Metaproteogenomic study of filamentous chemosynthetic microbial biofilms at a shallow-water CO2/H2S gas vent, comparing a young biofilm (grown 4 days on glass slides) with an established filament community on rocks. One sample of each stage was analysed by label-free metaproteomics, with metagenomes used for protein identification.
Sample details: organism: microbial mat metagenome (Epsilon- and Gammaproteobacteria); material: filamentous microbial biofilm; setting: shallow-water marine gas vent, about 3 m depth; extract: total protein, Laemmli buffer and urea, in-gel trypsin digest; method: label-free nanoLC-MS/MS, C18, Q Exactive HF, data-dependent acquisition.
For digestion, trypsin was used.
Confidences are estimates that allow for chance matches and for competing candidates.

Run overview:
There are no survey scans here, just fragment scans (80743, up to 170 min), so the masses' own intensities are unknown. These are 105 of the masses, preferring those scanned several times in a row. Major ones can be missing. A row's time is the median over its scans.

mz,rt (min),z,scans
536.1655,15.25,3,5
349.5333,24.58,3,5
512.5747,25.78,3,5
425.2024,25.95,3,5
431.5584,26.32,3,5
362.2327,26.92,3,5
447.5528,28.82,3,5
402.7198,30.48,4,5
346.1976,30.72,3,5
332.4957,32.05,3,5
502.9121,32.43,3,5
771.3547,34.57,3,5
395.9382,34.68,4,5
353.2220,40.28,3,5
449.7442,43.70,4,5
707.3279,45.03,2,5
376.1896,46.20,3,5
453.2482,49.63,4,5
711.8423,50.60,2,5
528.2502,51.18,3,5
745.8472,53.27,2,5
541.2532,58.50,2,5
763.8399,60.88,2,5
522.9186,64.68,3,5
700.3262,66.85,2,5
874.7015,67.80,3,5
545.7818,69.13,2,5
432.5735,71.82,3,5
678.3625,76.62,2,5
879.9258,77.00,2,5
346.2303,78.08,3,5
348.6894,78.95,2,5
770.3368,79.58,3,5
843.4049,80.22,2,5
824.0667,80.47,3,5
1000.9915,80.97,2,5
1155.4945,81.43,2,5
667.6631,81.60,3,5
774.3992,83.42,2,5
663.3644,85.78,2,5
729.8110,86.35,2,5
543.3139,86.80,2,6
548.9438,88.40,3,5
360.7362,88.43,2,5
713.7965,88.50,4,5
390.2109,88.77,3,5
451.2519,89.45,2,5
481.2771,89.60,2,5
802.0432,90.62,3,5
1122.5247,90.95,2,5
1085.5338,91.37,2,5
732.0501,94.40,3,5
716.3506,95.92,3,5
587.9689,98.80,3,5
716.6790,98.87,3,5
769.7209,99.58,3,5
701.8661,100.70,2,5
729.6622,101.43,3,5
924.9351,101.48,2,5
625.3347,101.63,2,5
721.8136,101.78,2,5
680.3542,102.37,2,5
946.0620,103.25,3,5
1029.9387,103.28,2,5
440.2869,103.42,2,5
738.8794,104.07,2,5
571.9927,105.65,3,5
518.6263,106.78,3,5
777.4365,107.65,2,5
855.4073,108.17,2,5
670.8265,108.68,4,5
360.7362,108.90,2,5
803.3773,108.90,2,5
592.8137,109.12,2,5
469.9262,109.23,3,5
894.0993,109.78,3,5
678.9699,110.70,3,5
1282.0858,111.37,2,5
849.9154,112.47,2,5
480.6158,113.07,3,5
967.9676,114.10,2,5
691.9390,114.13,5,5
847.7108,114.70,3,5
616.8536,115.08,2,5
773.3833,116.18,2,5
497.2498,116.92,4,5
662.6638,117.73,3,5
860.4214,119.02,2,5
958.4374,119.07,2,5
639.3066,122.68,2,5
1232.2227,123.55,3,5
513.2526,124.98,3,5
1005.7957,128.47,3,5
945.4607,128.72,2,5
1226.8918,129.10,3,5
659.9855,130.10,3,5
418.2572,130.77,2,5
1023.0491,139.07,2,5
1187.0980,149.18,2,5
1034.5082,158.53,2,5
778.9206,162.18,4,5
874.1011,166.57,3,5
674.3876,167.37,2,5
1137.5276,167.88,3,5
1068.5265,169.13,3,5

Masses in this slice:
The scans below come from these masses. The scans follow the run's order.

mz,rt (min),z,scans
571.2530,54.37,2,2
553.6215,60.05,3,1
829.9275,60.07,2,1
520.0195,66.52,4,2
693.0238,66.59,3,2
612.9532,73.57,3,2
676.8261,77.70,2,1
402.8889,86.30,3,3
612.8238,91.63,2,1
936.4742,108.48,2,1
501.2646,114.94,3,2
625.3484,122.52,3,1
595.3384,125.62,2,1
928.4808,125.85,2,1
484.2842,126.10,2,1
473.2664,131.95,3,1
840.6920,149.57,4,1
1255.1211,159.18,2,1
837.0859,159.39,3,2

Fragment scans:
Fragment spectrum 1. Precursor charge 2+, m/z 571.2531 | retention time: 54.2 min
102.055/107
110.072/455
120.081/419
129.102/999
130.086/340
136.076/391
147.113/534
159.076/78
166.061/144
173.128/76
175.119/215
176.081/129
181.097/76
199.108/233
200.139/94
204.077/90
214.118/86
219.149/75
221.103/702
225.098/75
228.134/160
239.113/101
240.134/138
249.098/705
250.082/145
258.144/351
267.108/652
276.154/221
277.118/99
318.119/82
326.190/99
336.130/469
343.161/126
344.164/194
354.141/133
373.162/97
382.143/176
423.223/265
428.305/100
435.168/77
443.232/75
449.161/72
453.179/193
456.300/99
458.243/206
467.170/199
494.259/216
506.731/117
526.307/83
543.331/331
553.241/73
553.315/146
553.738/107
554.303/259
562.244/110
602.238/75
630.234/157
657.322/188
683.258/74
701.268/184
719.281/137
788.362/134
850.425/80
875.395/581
Fragment assignments:
y1 147.11
y2 276.15
y3 423.22
y4 494.26
y5 657.32
y6 788.36
y7 875.40
y8^2 506.73
b2 267.11
b3 354.14
b6 719.28
y1-H2O 129.10
y1-NH3 130.09
y2-H2O 258.14
b2-H2O 249.10
b3-H2O 336.13
b4-H2O 467.17
b5-H2O 630.23
b6-H2O 701.27
a1 102.06
a2 239.11
precursor-H2O^2 562.24
internal HS 225.10
internal FE 277.12
internal SMY 382.14
internal SMYA 453.18
H immonium 110.07
F immonium 120.08
Y immonium 136.08
Best candidate: EHSMYAFEK
Estimated probability: 99%

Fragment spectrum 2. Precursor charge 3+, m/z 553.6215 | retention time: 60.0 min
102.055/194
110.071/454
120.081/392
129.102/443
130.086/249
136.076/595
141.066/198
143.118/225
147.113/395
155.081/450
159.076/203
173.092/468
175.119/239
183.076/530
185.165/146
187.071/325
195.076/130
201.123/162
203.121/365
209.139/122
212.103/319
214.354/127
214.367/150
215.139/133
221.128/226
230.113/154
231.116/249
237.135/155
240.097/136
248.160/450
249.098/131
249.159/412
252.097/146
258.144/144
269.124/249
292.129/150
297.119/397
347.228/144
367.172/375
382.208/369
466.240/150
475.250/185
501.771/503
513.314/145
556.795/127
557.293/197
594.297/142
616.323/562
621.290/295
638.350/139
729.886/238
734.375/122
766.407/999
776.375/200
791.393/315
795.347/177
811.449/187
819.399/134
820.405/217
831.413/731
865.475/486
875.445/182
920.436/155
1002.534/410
Fragment assignments:
y1 147.11
y2 248.16
y3 347.23
y5 638.35
y7 766.41
y8 865.48
y9 1002.53
y9^2 501.77
y11^2 616.32
y14^2 729.89
y1-H2O 129.10
y1-NH3 130.09
y10-H2O^2 556.80
b2-H2O 183.08
b3-H2O 240.10
b4-H2O 297.12
a1 102.06
a2 173.09
a3 230.11
internal VT 201.12
internal HV-CO 209.14
internal IT 215.14
internal HV 237.14
internal YQ 292.13
internal TQH 367.17
internal TQHV 466.24
H immonium 110.07
Y immonium 136.08
Best candidate: EAGGITQHVGAYQVTK
Estimated probability: 99%

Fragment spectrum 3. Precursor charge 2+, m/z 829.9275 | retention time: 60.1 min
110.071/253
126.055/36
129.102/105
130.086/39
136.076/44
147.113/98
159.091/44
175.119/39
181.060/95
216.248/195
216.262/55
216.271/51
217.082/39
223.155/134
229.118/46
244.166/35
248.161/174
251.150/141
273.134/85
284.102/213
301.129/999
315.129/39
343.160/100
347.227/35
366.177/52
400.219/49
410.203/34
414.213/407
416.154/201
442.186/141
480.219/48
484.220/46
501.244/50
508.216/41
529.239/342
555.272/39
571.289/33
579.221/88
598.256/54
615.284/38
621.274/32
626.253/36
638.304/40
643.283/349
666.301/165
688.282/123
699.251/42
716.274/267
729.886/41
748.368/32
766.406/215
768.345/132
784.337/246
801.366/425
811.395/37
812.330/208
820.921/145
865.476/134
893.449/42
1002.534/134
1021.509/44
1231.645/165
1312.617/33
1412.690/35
Same neutral mass as scan 2, at another charge and at about the same time. Shared peaks include that scan's y1, y2, y3, y7, y8, y9 and y14^2.
Fragment assignments:
y1 147.11
y2 248.16
y3 347.23
y7 766.41
y8 865.48
y9 1002.53
y11 1231.65
y14^2 729.89
b4 315.13
b9 893.45
b11 1021.51
b13 1312.62
y1-H2O 129.10
y1-NH3 130.09
b5-H2O 410.20
b15-NH3^2 748.37
precursor-H2O^2 820.92
internal GITQ 400.22
H immonium 110.07
Y immonium 136.08
Best candidate: EAGGITQHVGAYQVTK
Estimated probability: 99%

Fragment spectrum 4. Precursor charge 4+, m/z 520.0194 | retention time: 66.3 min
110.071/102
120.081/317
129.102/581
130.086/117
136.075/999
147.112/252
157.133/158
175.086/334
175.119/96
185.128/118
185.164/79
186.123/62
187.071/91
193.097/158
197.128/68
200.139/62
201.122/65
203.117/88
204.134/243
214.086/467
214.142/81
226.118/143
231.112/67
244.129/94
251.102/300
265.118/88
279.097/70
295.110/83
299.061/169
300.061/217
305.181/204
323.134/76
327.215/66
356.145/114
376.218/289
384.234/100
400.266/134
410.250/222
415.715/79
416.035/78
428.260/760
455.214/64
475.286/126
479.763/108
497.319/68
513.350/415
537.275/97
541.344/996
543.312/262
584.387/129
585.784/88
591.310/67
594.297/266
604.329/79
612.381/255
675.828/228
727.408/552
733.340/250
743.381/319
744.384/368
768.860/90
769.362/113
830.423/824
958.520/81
Fragment assignments:
y1 147.11
y2 204.13
y3 305.18
y4 376.22
y10^2 537.28
y11^2 594.30
y12^2 675.83
y13^2 733.34
y14^2 768.86
b3 327.22
b4 428.26
b5 541.34
b6 612.38
b7 727.41
y1-H2O 129.10
y1-NH3 130.09
y2-H2O 186.12
y11-NH3^2 585.78
b4-H2O 410.25
a4 400.27
a5 513.35
a6 584.39
internal LA-CO 157.13
internal LA 185.13
internal AD 187.07
internal AAT-H2O 226.12
internal AAT 244.13
internal DY-CO 251.10
internal DY 279.10
internal PED(me) 356.15
Y immonium 136.08
y14^2 13C 769.36
Best candidate: RIGTLADYNE(me)KPED(me)AATGK
Estimated probability: 25%
Runners-up: RIGTLADYNEKPE(me)D(me)AATGK 25%; RIGTLADYNEK(me)PED(me)AATGK 15%; RIGTLADYNE(me)KPE(me)DAATGK 10%

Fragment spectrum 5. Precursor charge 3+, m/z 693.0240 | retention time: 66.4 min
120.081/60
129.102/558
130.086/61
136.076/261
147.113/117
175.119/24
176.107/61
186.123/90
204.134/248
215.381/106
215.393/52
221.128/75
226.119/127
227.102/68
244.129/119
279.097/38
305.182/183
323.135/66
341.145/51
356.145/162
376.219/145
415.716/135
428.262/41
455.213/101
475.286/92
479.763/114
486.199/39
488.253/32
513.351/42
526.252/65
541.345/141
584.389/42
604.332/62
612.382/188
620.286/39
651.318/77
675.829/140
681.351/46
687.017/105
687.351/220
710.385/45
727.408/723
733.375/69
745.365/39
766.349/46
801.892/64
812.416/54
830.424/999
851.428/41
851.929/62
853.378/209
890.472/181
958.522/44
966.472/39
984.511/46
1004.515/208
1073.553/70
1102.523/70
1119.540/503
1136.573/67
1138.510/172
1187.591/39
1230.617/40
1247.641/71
Fragment assignments:
y1 147.11
y2 204.13
y3 305.18
y4 376.22
y10 1073.55
y11 1187.59
y12^2 675.83
b4 428.26
b5 541.35
b6 612.38
b7 727.41
b8 890.47
b9 1004.52
b15^2 851.43
y1-H2O 129.10
y1-NH3 130.09
y2-H2O 186.12
b7-NH3 710.39
a5 513.35
a6 584.39
precursor-H2O^3 687.02
precursor-NH3^3 687.35
internal AAT-H2O 226.12
internal AAT 244.13
internal PED(me) 356.15
Y immonium 136.08
b15^2 13C 851.93
Best candidate: RIGTLADYNE(me)KPED(me)AATGK
Estimated probability: 25%
Runners-up: RIGTLADYNEKPE(me)D(me)AATGK 25%; RIGTLADYNEK(me)PED(me)AATGK 15%; RIGTLADYNE(me)KPE(me)DAATGK 10%

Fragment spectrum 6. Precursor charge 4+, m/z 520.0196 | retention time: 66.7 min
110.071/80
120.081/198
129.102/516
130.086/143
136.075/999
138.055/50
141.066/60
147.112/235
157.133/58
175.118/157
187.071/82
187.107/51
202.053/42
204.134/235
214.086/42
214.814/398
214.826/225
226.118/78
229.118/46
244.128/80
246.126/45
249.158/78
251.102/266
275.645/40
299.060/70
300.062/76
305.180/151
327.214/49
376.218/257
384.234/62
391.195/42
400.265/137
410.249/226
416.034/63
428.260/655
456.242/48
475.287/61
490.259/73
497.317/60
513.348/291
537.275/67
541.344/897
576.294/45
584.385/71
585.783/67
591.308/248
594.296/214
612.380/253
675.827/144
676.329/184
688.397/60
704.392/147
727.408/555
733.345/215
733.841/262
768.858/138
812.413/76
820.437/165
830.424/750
Fragment assignments: nothing assigned
Best candidate: no peptide assigned

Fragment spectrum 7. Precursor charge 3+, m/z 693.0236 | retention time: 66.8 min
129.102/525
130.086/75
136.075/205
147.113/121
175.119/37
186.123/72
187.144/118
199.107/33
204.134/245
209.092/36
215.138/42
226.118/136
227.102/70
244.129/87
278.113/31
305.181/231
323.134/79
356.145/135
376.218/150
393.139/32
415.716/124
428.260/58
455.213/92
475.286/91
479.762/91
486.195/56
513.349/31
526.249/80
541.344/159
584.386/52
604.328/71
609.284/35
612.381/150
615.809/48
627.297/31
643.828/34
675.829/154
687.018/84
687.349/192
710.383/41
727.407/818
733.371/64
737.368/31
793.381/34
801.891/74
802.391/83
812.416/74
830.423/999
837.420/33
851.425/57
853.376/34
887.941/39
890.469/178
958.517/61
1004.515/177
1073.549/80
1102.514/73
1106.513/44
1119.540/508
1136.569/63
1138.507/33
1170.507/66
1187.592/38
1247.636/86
Fragment assignments:
y1 147.11
y2 204.13
y3 305.18
y4 376.22
y8 802.39
y10 1073.55
y11 1187.59
y12^2 675.83
b4 428.26
b5 541.34
b6 612.38
b7 727.41
b8 890.47
b9 1004.52
b15^2 851.43
y1-H2O 129.10
y1-NH3 130.09
y2-H2O 186.12
b7-NH3 710.38
a5 513.35
a6 584.39
precursor-H2O^3 687.02
precursor-NH3^3 687.35
internal TL-CO 187.14
internal PE-CO 199.11
internal PE-H2O 209.09
internal TL 215.14
internal AAT-H2O 226.12
internal PE 227.10
internal AAT 244.13
internal YN 278.11
internal PED(me) 356.15
internal DYN 393.14
Y immonium 136.08
Best candidate: RIGTLADYNE(me)KPED(me)AATGK
Estimated probability: 40%
Runners-up: RIGTLADYNEK(me)PED(me)AATGK 25%; RIGTLADYNE(me)KPE(me)DAATGK 15%; RIGTLADYNEK(me)PE(me)DAATGK 10%

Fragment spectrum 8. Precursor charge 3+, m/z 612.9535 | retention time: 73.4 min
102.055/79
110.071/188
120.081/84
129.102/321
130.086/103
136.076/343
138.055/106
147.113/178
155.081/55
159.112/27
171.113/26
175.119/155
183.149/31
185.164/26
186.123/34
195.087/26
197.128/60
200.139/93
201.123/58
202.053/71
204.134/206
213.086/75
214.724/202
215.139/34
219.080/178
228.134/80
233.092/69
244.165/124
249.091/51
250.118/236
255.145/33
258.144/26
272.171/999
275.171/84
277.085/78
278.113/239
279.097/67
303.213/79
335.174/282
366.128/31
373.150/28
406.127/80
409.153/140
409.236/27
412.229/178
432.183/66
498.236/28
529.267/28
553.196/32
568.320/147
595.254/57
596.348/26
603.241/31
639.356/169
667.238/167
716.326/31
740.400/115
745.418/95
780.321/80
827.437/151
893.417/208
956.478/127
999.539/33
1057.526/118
Fragment assignments:
y1 147.11
y3 275.17
y4 412.23
y6 568.32
y7 639.36
y8 740.40
y9 827.44
y10 956.48
y11 1057.53
y11^2 529.27
b2 277.09
b3 406.13
b4 553.20
b5 667.24
b6 780.32
y1-H2O 129.10
y1-NH3 130.09
y2-H2O 200.14
y2-NH3 201.12
y3-NH3 258.14
b2-CH4SO 213.09
b5-CH4SO 603.24
b6-CH4SO 716.33
a2 249.09
internal AGV 228.13
E immonium 102.06
H immonium 110.07
F immonium 120.08
Best candidate: M(ox)EEFNITESTAGVHGAK
Estimated probability: 99%

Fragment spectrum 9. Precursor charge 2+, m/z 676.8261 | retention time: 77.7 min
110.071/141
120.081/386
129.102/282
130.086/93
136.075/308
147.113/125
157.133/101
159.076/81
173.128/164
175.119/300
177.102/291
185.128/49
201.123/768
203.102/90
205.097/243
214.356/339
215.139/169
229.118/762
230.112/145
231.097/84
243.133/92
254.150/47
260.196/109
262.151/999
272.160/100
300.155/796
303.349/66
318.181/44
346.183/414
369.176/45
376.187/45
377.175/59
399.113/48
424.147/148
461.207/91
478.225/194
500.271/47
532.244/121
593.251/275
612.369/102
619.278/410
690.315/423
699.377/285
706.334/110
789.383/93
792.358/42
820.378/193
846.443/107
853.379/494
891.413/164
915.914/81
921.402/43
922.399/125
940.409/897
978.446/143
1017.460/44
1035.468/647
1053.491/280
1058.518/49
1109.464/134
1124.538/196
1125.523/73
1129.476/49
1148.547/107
Fragment assignments:
y1 175.12
y2 262.15
y3 377.18
y4 478.23
y5 593.25
y6 706.33
y7 820.38
y8 891.41
y9 978.45
y10 1035.47
y11 1148.55
b2 205.10
b3 318.18
y10-H2O 1017.46
a2 177.10
F immonium 120.08
Best candidate: GFIGSANIDTN(deam)SR
Estimated probability: 99%

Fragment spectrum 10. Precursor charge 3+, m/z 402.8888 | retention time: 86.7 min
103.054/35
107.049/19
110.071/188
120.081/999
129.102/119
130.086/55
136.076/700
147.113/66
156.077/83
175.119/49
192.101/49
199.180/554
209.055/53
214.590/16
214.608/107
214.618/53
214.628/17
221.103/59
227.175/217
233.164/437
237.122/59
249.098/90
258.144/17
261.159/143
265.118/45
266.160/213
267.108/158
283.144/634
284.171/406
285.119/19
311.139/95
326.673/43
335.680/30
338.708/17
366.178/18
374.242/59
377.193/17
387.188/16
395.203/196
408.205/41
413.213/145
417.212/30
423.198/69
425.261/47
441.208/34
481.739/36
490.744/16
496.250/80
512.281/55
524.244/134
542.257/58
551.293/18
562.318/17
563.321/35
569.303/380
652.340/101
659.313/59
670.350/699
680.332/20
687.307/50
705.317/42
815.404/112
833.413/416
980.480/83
Fragment assignments:
y1 147.11
y2 284.17
y3 413.21
y4 512.28
y5 569.30
y6 670.35
y6^2 335.68
y7 833.41
y7^2 417.21
y8 980.48
y8^2 490.74
b2 227.18
b3 374.24
y1-H2O 129.10
y1-NH3 130.09
y2-H2O 266.16
y3-H2O 395.20
y5-H2O 551.29
y6-H2O 652.34
y6-H2O^2 326.67
y7-H2O 815.40
y7-H2O^2 408.21
y8-H2O^2 481.74
a2 199.18
internal LF-CO 233.16
internal YT-CO 237.12
internal EH-H2O 249.10
internal TGV 258.14
internal LF 261.16
internal YT 265.12
internal EH 267.11
internal FY-CO 283.14
internal FY 311.14
internal VEH 366.18
internal TGVE 387.19
internal GVEH 423.20
H immonium 110.07
F immonium 120.08
Y immonium 136.08
Best candidate: ILFYTGVEHK
Estimated probability: 99%

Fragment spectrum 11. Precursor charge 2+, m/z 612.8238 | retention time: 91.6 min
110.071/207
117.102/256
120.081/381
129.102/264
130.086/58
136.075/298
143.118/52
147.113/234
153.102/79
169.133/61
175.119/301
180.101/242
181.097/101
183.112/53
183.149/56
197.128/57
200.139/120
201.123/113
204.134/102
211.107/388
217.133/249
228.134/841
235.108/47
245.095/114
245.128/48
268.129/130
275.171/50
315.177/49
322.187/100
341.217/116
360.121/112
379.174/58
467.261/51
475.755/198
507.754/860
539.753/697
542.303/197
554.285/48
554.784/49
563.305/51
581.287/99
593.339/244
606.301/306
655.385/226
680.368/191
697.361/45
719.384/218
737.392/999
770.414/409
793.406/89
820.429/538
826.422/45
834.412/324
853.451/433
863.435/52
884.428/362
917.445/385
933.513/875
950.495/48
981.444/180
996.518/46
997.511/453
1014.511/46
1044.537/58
Fragment assignments:
y1 175.12
y2 322.19
y5 593.34
y6 680.37
y7 737.39
y8 884.43
y9 997.51
b2 228.13
b3 341.22
y7-H2O 719.38
y8-CH4SO 820.43
y9-CH4SO 933.51
y10-H2O^2 554.29
b2-NH3 211.11
a2 200.14
F immonium 120.08
y10-H2O^2 13C 554.78
Best candidate: VQLM(ox)GSGTIFR
Estimated probability: 99%

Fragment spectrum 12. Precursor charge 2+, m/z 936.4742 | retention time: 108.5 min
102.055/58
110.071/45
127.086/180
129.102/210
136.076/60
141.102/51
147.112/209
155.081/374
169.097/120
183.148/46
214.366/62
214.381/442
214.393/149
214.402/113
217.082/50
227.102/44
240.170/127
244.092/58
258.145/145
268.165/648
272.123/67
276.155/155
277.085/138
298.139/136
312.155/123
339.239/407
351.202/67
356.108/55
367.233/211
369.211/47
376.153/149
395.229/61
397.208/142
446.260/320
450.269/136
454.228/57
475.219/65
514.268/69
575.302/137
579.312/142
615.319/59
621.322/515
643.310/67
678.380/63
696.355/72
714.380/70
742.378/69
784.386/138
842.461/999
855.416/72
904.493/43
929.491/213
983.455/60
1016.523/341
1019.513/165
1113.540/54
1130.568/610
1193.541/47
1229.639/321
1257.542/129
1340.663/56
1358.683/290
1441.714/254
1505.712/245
Fragment assignments:
y1 147.11
y2 276.16
y4 446.26
y5 575.30
y8 842.46
y9 929.49
y10 1016.52
y11 1130.57
y12 1229.64
y12^2 615.32
y13 1358.68
y14 1505.71
b2 155.08
b3 268.17
b4 367.23
b5 514.27
b6 643.31
b7 742.38
y1-H2O 129.10
y2-H2O 258.15
y11-NH3 1113.54
y13-H2O 1340.66
y14-CH4SO 1441.71
b5-CH4SO 450.27
b6-CH4SO 579.31
b7-CH4SO 678.38
a2 127.09
a3 240.17
a4 339.24
a7 714.38
internal SSP 272.12
internal M(ox)E 277.09
internal VM(ox)E 376.15
internal PGLE 397.21
internal PGLEG 454.23
internal VM(ox)EV 475.22
E immonium 102.06
Best candidate: GPLVM(ox)EVNSSPGLEGIEK
Estimated probability: 99%

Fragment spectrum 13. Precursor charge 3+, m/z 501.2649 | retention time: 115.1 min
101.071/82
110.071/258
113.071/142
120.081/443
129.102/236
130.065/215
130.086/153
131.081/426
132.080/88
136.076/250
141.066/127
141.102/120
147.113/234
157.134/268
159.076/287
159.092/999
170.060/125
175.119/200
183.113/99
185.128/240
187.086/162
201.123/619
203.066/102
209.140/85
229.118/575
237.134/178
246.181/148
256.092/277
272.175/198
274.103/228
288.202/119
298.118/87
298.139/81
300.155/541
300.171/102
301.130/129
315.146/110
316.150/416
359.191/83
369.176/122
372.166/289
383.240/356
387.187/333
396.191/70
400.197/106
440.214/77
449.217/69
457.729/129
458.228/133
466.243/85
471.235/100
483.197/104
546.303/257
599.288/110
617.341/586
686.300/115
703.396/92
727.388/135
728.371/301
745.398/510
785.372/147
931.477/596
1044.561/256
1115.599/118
Fragment assignments:
y1 147.11
y2 246.18
y3 383.24
y4 546.30
y5 617.34
y6 745.40
y7 931.48
y7^2 466.24
y8 1044.56
y9 1115.60
b2 159.08
b3 274.10
b4 387.19
b5 458.23
y1-H2O 129.10
y1-NH3 130.09
y6-NH3 728.37
y7-NH3^2 457.73
b2-H2O 141.07
b3-H2O 256.09
b4-H2O 369.18
b5-H2O 440.21
a2 131.08
a4 359.19
internal LA-CO 157.13
internal LA 185.13
internal DL-CO 201.12
internal SD 203.07
internal HV-CO 209.14
internal DL 229.12
internal HV 237.13
internal LW-CO 272.18
internal SDL-H2O 298.14
internal DLA 300.16
internal LW 300.17
internal YH 301.13
internal WQ 315.15
internal SDL 316.15
internal AYH 372.17
internal YHV 400.20
internal AYHV 471.24
Q immonium 101.07
H immonium 110.07
Y immonium 136.08
W immonium 159.09
Best candidate: ASDLALWQAYHVK
Estimated probability: 99%

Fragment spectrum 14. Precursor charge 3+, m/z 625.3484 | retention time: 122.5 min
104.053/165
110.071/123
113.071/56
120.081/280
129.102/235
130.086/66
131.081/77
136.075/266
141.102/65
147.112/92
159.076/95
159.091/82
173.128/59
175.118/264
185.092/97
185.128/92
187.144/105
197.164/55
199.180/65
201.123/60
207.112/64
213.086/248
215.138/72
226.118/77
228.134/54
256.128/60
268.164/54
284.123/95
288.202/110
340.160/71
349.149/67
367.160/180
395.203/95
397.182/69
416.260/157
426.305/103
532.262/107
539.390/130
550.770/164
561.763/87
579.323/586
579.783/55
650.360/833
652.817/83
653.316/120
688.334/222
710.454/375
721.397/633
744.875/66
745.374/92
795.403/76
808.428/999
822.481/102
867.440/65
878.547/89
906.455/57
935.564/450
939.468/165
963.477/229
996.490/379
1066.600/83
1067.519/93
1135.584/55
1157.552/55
Fragment assignments: nothing assigned
Best candidate: no peptide assigned

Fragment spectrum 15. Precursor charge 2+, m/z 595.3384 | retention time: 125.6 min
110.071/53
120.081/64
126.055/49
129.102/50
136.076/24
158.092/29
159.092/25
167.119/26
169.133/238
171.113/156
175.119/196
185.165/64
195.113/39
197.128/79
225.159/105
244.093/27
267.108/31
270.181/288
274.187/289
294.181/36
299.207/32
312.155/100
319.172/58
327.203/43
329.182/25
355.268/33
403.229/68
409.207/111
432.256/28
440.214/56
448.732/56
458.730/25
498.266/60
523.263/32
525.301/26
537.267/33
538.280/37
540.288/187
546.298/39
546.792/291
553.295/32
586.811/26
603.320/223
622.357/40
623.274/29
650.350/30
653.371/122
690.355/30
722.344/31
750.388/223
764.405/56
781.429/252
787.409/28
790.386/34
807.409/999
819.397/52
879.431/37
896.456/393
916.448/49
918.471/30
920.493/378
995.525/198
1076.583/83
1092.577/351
Fragment assignments:
y1 175.12
y3 319.17
y4 432.26
y5 546.30
y6 603.32
y7 750.39
y8 807.41
y9 920.49
y11 1076.58
b2 171.11
b3 270.18
y1-NH3 158.09
y8-NH3 790.39
internal GVIG 327.20
F immonium 120.08
Best candidate: LGVIGFGNIGSR
Estimated probability: 99%

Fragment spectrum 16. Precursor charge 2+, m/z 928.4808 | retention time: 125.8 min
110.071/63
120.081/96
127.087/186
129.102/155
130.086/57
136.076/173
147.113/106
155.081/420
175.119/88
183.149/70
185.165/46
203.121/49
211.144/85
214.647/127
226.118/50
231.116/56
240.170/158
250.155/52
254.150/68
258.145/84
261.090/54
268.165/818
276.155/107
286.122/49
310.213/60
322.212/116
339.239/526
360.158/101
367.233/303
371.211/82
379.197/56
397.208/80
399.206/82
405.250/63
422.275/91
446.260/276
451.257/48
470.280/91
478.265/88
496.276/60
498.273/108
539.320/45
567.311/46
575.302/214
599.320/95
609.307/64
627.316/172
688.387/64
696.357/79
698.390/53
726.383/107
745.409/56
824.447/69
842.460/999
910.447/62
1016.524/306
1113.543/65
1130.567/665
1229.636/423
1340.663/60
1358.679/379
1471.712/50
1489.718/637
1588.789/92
Against scan 12, the neutral mass is about 15.99 Da lighter. The peaks in common include scan 12's y2, y4, y5, y8, y10, y11, y12 and y13. Moved by the same mass: that scan's b5 to 498.27, b6 to 627.32, b7 to 726.38, y14 to 1489.72.
Fragment assignments:
y1 147.11
y2 276.16
y4 446.26
y5 575.30
y6 688.39
y7 745.41
y8 842.46
y10 1016.52
y11 1130.57
y12 1229.64
y13 1358.68
y14 1489.72
y15 1588.79
b2 155.08
b3 268.17
b4 367.23
b5 498.27
b6 627.32
b7 726.38
y1-H2O 129.10
y1-NH3 130.09
y2-H2O 258.15
y8-H2O 824.45
y11-NH3 1113.54
y13-H2O 1340.66
y14-H2O 1471.71
b3-H2O 250.16
b6-H2O 609.31
a2 127.09
a3 240.17
a4 339.24
a5 470.28
a6 599.32
a7 698.39
internal PL-CO 183.15
internal VM-CO 203.12
internal PL 211.14
internal VM 231.12
internal ME 261.09
internal PLV 310.21
internal VME 360.16
internal PGLE 397.21
internal PGLEGI 567.31
Best candidate: GPLVMEVNSSPGLEGIEK
Estimated probability: 99%

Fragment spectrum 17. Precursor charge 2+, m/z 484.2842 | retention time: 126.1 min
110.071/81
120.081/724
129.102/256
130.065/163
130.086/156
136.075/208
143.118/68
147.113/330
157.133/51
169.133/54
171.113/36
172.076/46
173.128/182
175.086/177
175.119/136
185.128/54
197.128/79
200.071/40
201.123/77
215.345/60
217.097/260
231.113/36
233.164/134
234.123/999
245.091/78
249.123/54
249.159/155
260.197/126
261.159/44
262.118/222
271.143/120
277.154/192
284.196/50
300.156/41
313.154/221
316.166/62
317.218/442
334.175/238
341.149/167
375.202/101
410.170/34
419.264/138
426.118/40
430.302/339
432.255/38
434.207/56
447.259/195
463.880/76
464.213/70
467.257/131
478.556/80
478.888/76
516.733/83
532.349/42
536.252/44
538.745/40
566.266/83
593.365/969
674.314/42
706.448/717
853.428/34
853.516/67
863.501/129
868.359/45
Fragment assignments:
y1 147.11
y2 260.20
y3 317.22
y4 430.30
y5 593.37
y6 706.45
y7 853.52
b2 262.12
b3 375.20
y1-H2O 129.10
y1-NH3 130.09
b2-NH3 245.09
a2 234.12
internal LG-CO 143.12
internal LG 171.11
internal FI-CO 233.16
internal IY-CO 249.16
internal FI 261.16
internal IY 277.15
internal LGI 284.20
internal YLG 334.18
internal IYLG 447.26
F immonium 120.08
Y immonium 136.08
Best candidate: NFIYLGIK
Estimated probability: 99%

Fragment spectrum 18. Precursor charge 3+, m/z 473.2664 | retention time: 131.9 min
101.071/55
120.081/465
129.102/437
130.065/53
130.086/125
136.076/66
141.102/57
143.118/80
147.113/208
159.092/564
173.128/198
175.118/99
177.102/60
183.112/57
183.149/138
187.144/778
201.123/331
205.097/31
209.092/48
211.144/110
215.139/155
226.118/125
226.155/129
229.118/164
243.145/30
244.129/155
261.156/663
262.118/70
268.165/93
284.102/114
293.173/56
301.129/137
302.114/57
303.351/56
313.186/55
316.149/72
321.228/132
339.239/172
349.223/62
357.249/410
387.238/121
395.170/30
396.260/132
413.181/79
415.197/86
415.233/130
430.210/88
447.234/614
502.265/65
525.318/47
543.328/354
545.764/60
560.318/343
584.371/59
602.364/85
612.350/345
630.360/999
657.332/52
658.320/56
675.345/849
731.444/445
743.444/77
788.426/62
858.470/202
Fragment assignments:
y1 147.11
y2 261.16
y3 447.23
y4 560.32
y5 675.35
y6 788.43
b2 226.16
b3 339.24
b4 396.26
b5 543.33
b6 630.36
b7 743.44
b8 858.47
y1-H2O 129.10
y1-NH3 130.09
y2-H2O 243.15
y2-NH3 244.13
y3-NH3 430.21
y5-H2O 657.33
y5-NH3 658.32
b3-H2O 321.23
b5-H2O 525.32
b6-H2O 612.35
a6 602.36
internal SI-CO 173.13
internal GF-CO 177.10
internal SI-H2O 183.11
internal PI-CO 183.15
internal SI 201.12
internal GF 205.10
internal PI 211.14
internal ID 229.12
internal PIG 268.17
internal WN 301.13
internal SID 316.15
internal DLW 415.20
internal PIGF 415.23
internal PIGFS 502.27
F immonium 120.08
W immonium 159.09
Best candidate: KPIGFSIDLWNK
Estimated probability: 99%

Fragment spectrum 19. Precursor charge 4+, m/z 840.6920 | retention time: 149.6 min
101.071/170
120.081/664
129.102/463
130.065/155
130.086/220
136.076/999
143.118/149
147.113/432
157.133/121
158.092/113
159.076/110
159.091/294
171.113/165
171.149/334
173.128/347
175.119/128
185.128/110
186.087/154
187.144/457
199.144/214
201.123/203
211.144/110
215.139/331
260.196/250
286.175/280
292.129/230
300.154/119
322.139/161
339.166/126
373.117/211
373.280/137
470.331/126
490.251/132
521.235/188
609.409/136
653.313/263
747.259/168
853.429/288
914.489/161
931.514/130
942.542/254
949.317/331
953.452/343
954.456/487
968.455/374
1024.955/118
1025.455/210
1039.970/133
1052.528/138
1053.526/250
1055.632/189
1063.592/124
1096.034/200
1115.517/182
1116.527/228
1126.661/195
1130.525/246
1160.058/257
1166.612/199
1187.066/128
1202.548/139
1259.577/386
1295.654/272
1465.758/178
Fragment assignments:
y1 147.11
y2 260.20
y3 373.28
y3^2 187.14
y5 609.41
b2 159.08
b3 322.14
b5 521.24
y1-H2O 129.10
y1-NH3 130.09
internal IAD 300.15
Q immonium 101.07
Y immonium 136.08
W immonium 159.09
Best candidate: TGYQAIADEWVGIKPGTDAMLALSMMHVLLK
Estimated probability: 90%

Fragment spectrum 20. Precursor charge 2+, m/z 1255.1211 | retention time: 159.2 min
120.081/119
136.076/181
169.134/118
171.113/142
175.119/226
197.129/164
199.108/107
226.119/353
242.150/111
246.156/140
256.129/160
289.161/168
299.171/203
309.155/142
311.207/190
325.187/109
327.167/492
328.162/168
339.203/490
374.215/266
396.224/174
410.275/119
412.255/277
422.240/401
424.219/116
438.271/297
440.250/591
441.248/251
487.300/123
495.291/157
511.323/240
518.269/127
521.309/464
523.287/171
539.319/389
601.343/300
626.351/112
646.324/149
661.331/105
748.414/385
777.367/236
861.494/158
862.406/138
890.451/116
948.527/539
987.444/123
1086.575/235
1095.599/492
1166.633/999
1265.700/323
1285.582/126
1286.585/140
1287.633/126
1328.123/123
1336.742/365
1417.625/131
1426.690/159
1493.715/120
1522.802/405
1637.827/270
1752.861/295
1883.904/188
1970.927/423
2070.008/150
Fragment assignments:
y1 175.12
y2 246.16
y3 374.22
y4 487.30
y5 601.34
y6 748.41
y7 861.49
y8 948.53
y9 1095.60
y10 1166.63
y11 1265.70
y12 1336.74
y14 1522.80
y15 1637.83
y16 1752.86
y17 1883.90
y18 1970.93
y19 2070.01
b2 199.11
b3 256.13
b4 327.17
b5 440.25
b6 539.32
b7 626.35
b10 987.44
b4-H2O 309.16
b5-H2O 422.24
b6-H2O 521.31
a2 171.11
a4 299.17
a5 412.26
a6 511.32
internal PGA 226.12
internal LQ 242.15
internal PGAL 339.20
internal PGALV 438.27
F immonium 120.08
Best candidate: TPGALVSMDDGEAVAFSIFNLQAR
Estimated probability: 99%

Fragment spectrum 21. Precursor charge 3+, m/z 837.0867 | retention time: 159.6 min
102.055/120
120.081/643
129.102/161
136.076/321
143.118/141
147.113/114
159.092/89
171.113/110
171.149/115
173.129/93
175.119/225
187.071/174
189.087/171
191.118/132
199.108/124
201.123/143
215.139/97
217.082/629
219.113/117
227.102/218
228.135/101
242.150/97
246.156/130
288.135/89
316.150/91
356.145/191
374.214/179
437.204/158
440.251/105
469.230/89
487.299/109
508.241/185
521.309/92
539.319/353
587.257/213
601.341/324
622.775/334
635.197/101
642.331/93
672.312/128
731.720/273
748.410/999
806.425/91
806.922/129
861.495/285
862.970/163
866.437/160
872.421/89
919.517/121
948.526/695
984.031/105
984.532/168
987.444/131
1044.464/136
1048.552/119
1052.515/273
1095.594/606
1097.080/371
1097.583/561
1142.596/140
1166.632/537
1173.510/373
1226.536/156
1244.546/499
The same neutral mass as scan 20, at another charge and at about the same time. The peaks in common include scan 20's y3, y4, y5, y6, y7, y8, y9 and y10.
Fragment assignments:
y1 175.12
y2 246.16
y3 374.21
y4 487.30
y5 601.34
y6 748.41
y7 861.50
y8 948.53
y9 1095.59
y10 1166.63
b2 199.11
b5 440.25
b6 539.32
b9 872.42
b10 987.44
b11 1044.46
b12 1173.51
b13 1244.55
b6-H2O 521.31
b13-H2O 1226.54
a2 171.11
a3 228.14
internal SI-CO 173.13
internal GE 187.07
internal AF-CO 191.12
internal SI 201.12
internal AF 219.11
internal LQ 242.15
E immonium 102.06
F immonium 120.08
Best candidate: TPGALVSMDDGEAVAFSIFNLQAR
Estimated probability: 98%

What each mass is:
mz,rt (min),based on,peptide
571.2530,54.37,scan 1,EHSMYAFEK
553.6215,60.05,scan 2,EAGGITQHVGAYQVTK
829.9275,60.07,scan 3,EAGGITQHVGAYQVTK
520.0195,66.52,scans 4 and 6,RIGTLADYNE(me)KPED(me)AATGK (only a guess)
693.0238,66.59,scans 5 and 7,RIGTLADYNE(me)KPED(me)AATGK (site uncertain)
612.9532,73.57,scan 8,M(ox)EEFNITESTAGVHGAK
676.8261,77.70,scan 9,GFIGSANIDTN(deam)SR
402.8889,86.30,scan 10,ILFYTGVEHK
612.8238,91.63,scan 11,VQLM(ox)GSGTIFR
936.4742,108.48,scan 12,GPLVM(ox)EVNSSPGLEGIEK
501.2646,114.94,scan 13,ASDLALWQAYHVK
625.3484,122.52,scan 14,unlabelled
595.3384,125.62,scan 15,LGVIGFGNIGSR
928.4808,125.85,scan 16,GPLVMEVNSSPGLEGIEK
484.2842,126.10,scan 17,NFIYLGIK
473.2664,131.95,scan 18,KPIGFSIDLWNK
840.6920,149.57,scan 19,TGYQAIADEWVGIKPGTDAMLALSMMHVLLK
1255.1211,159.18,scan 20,TPGALVSMDDGEAVAFSIFNLQAR
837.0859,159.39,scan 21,TPGALVSMDDGEAVAFSIFNLQAR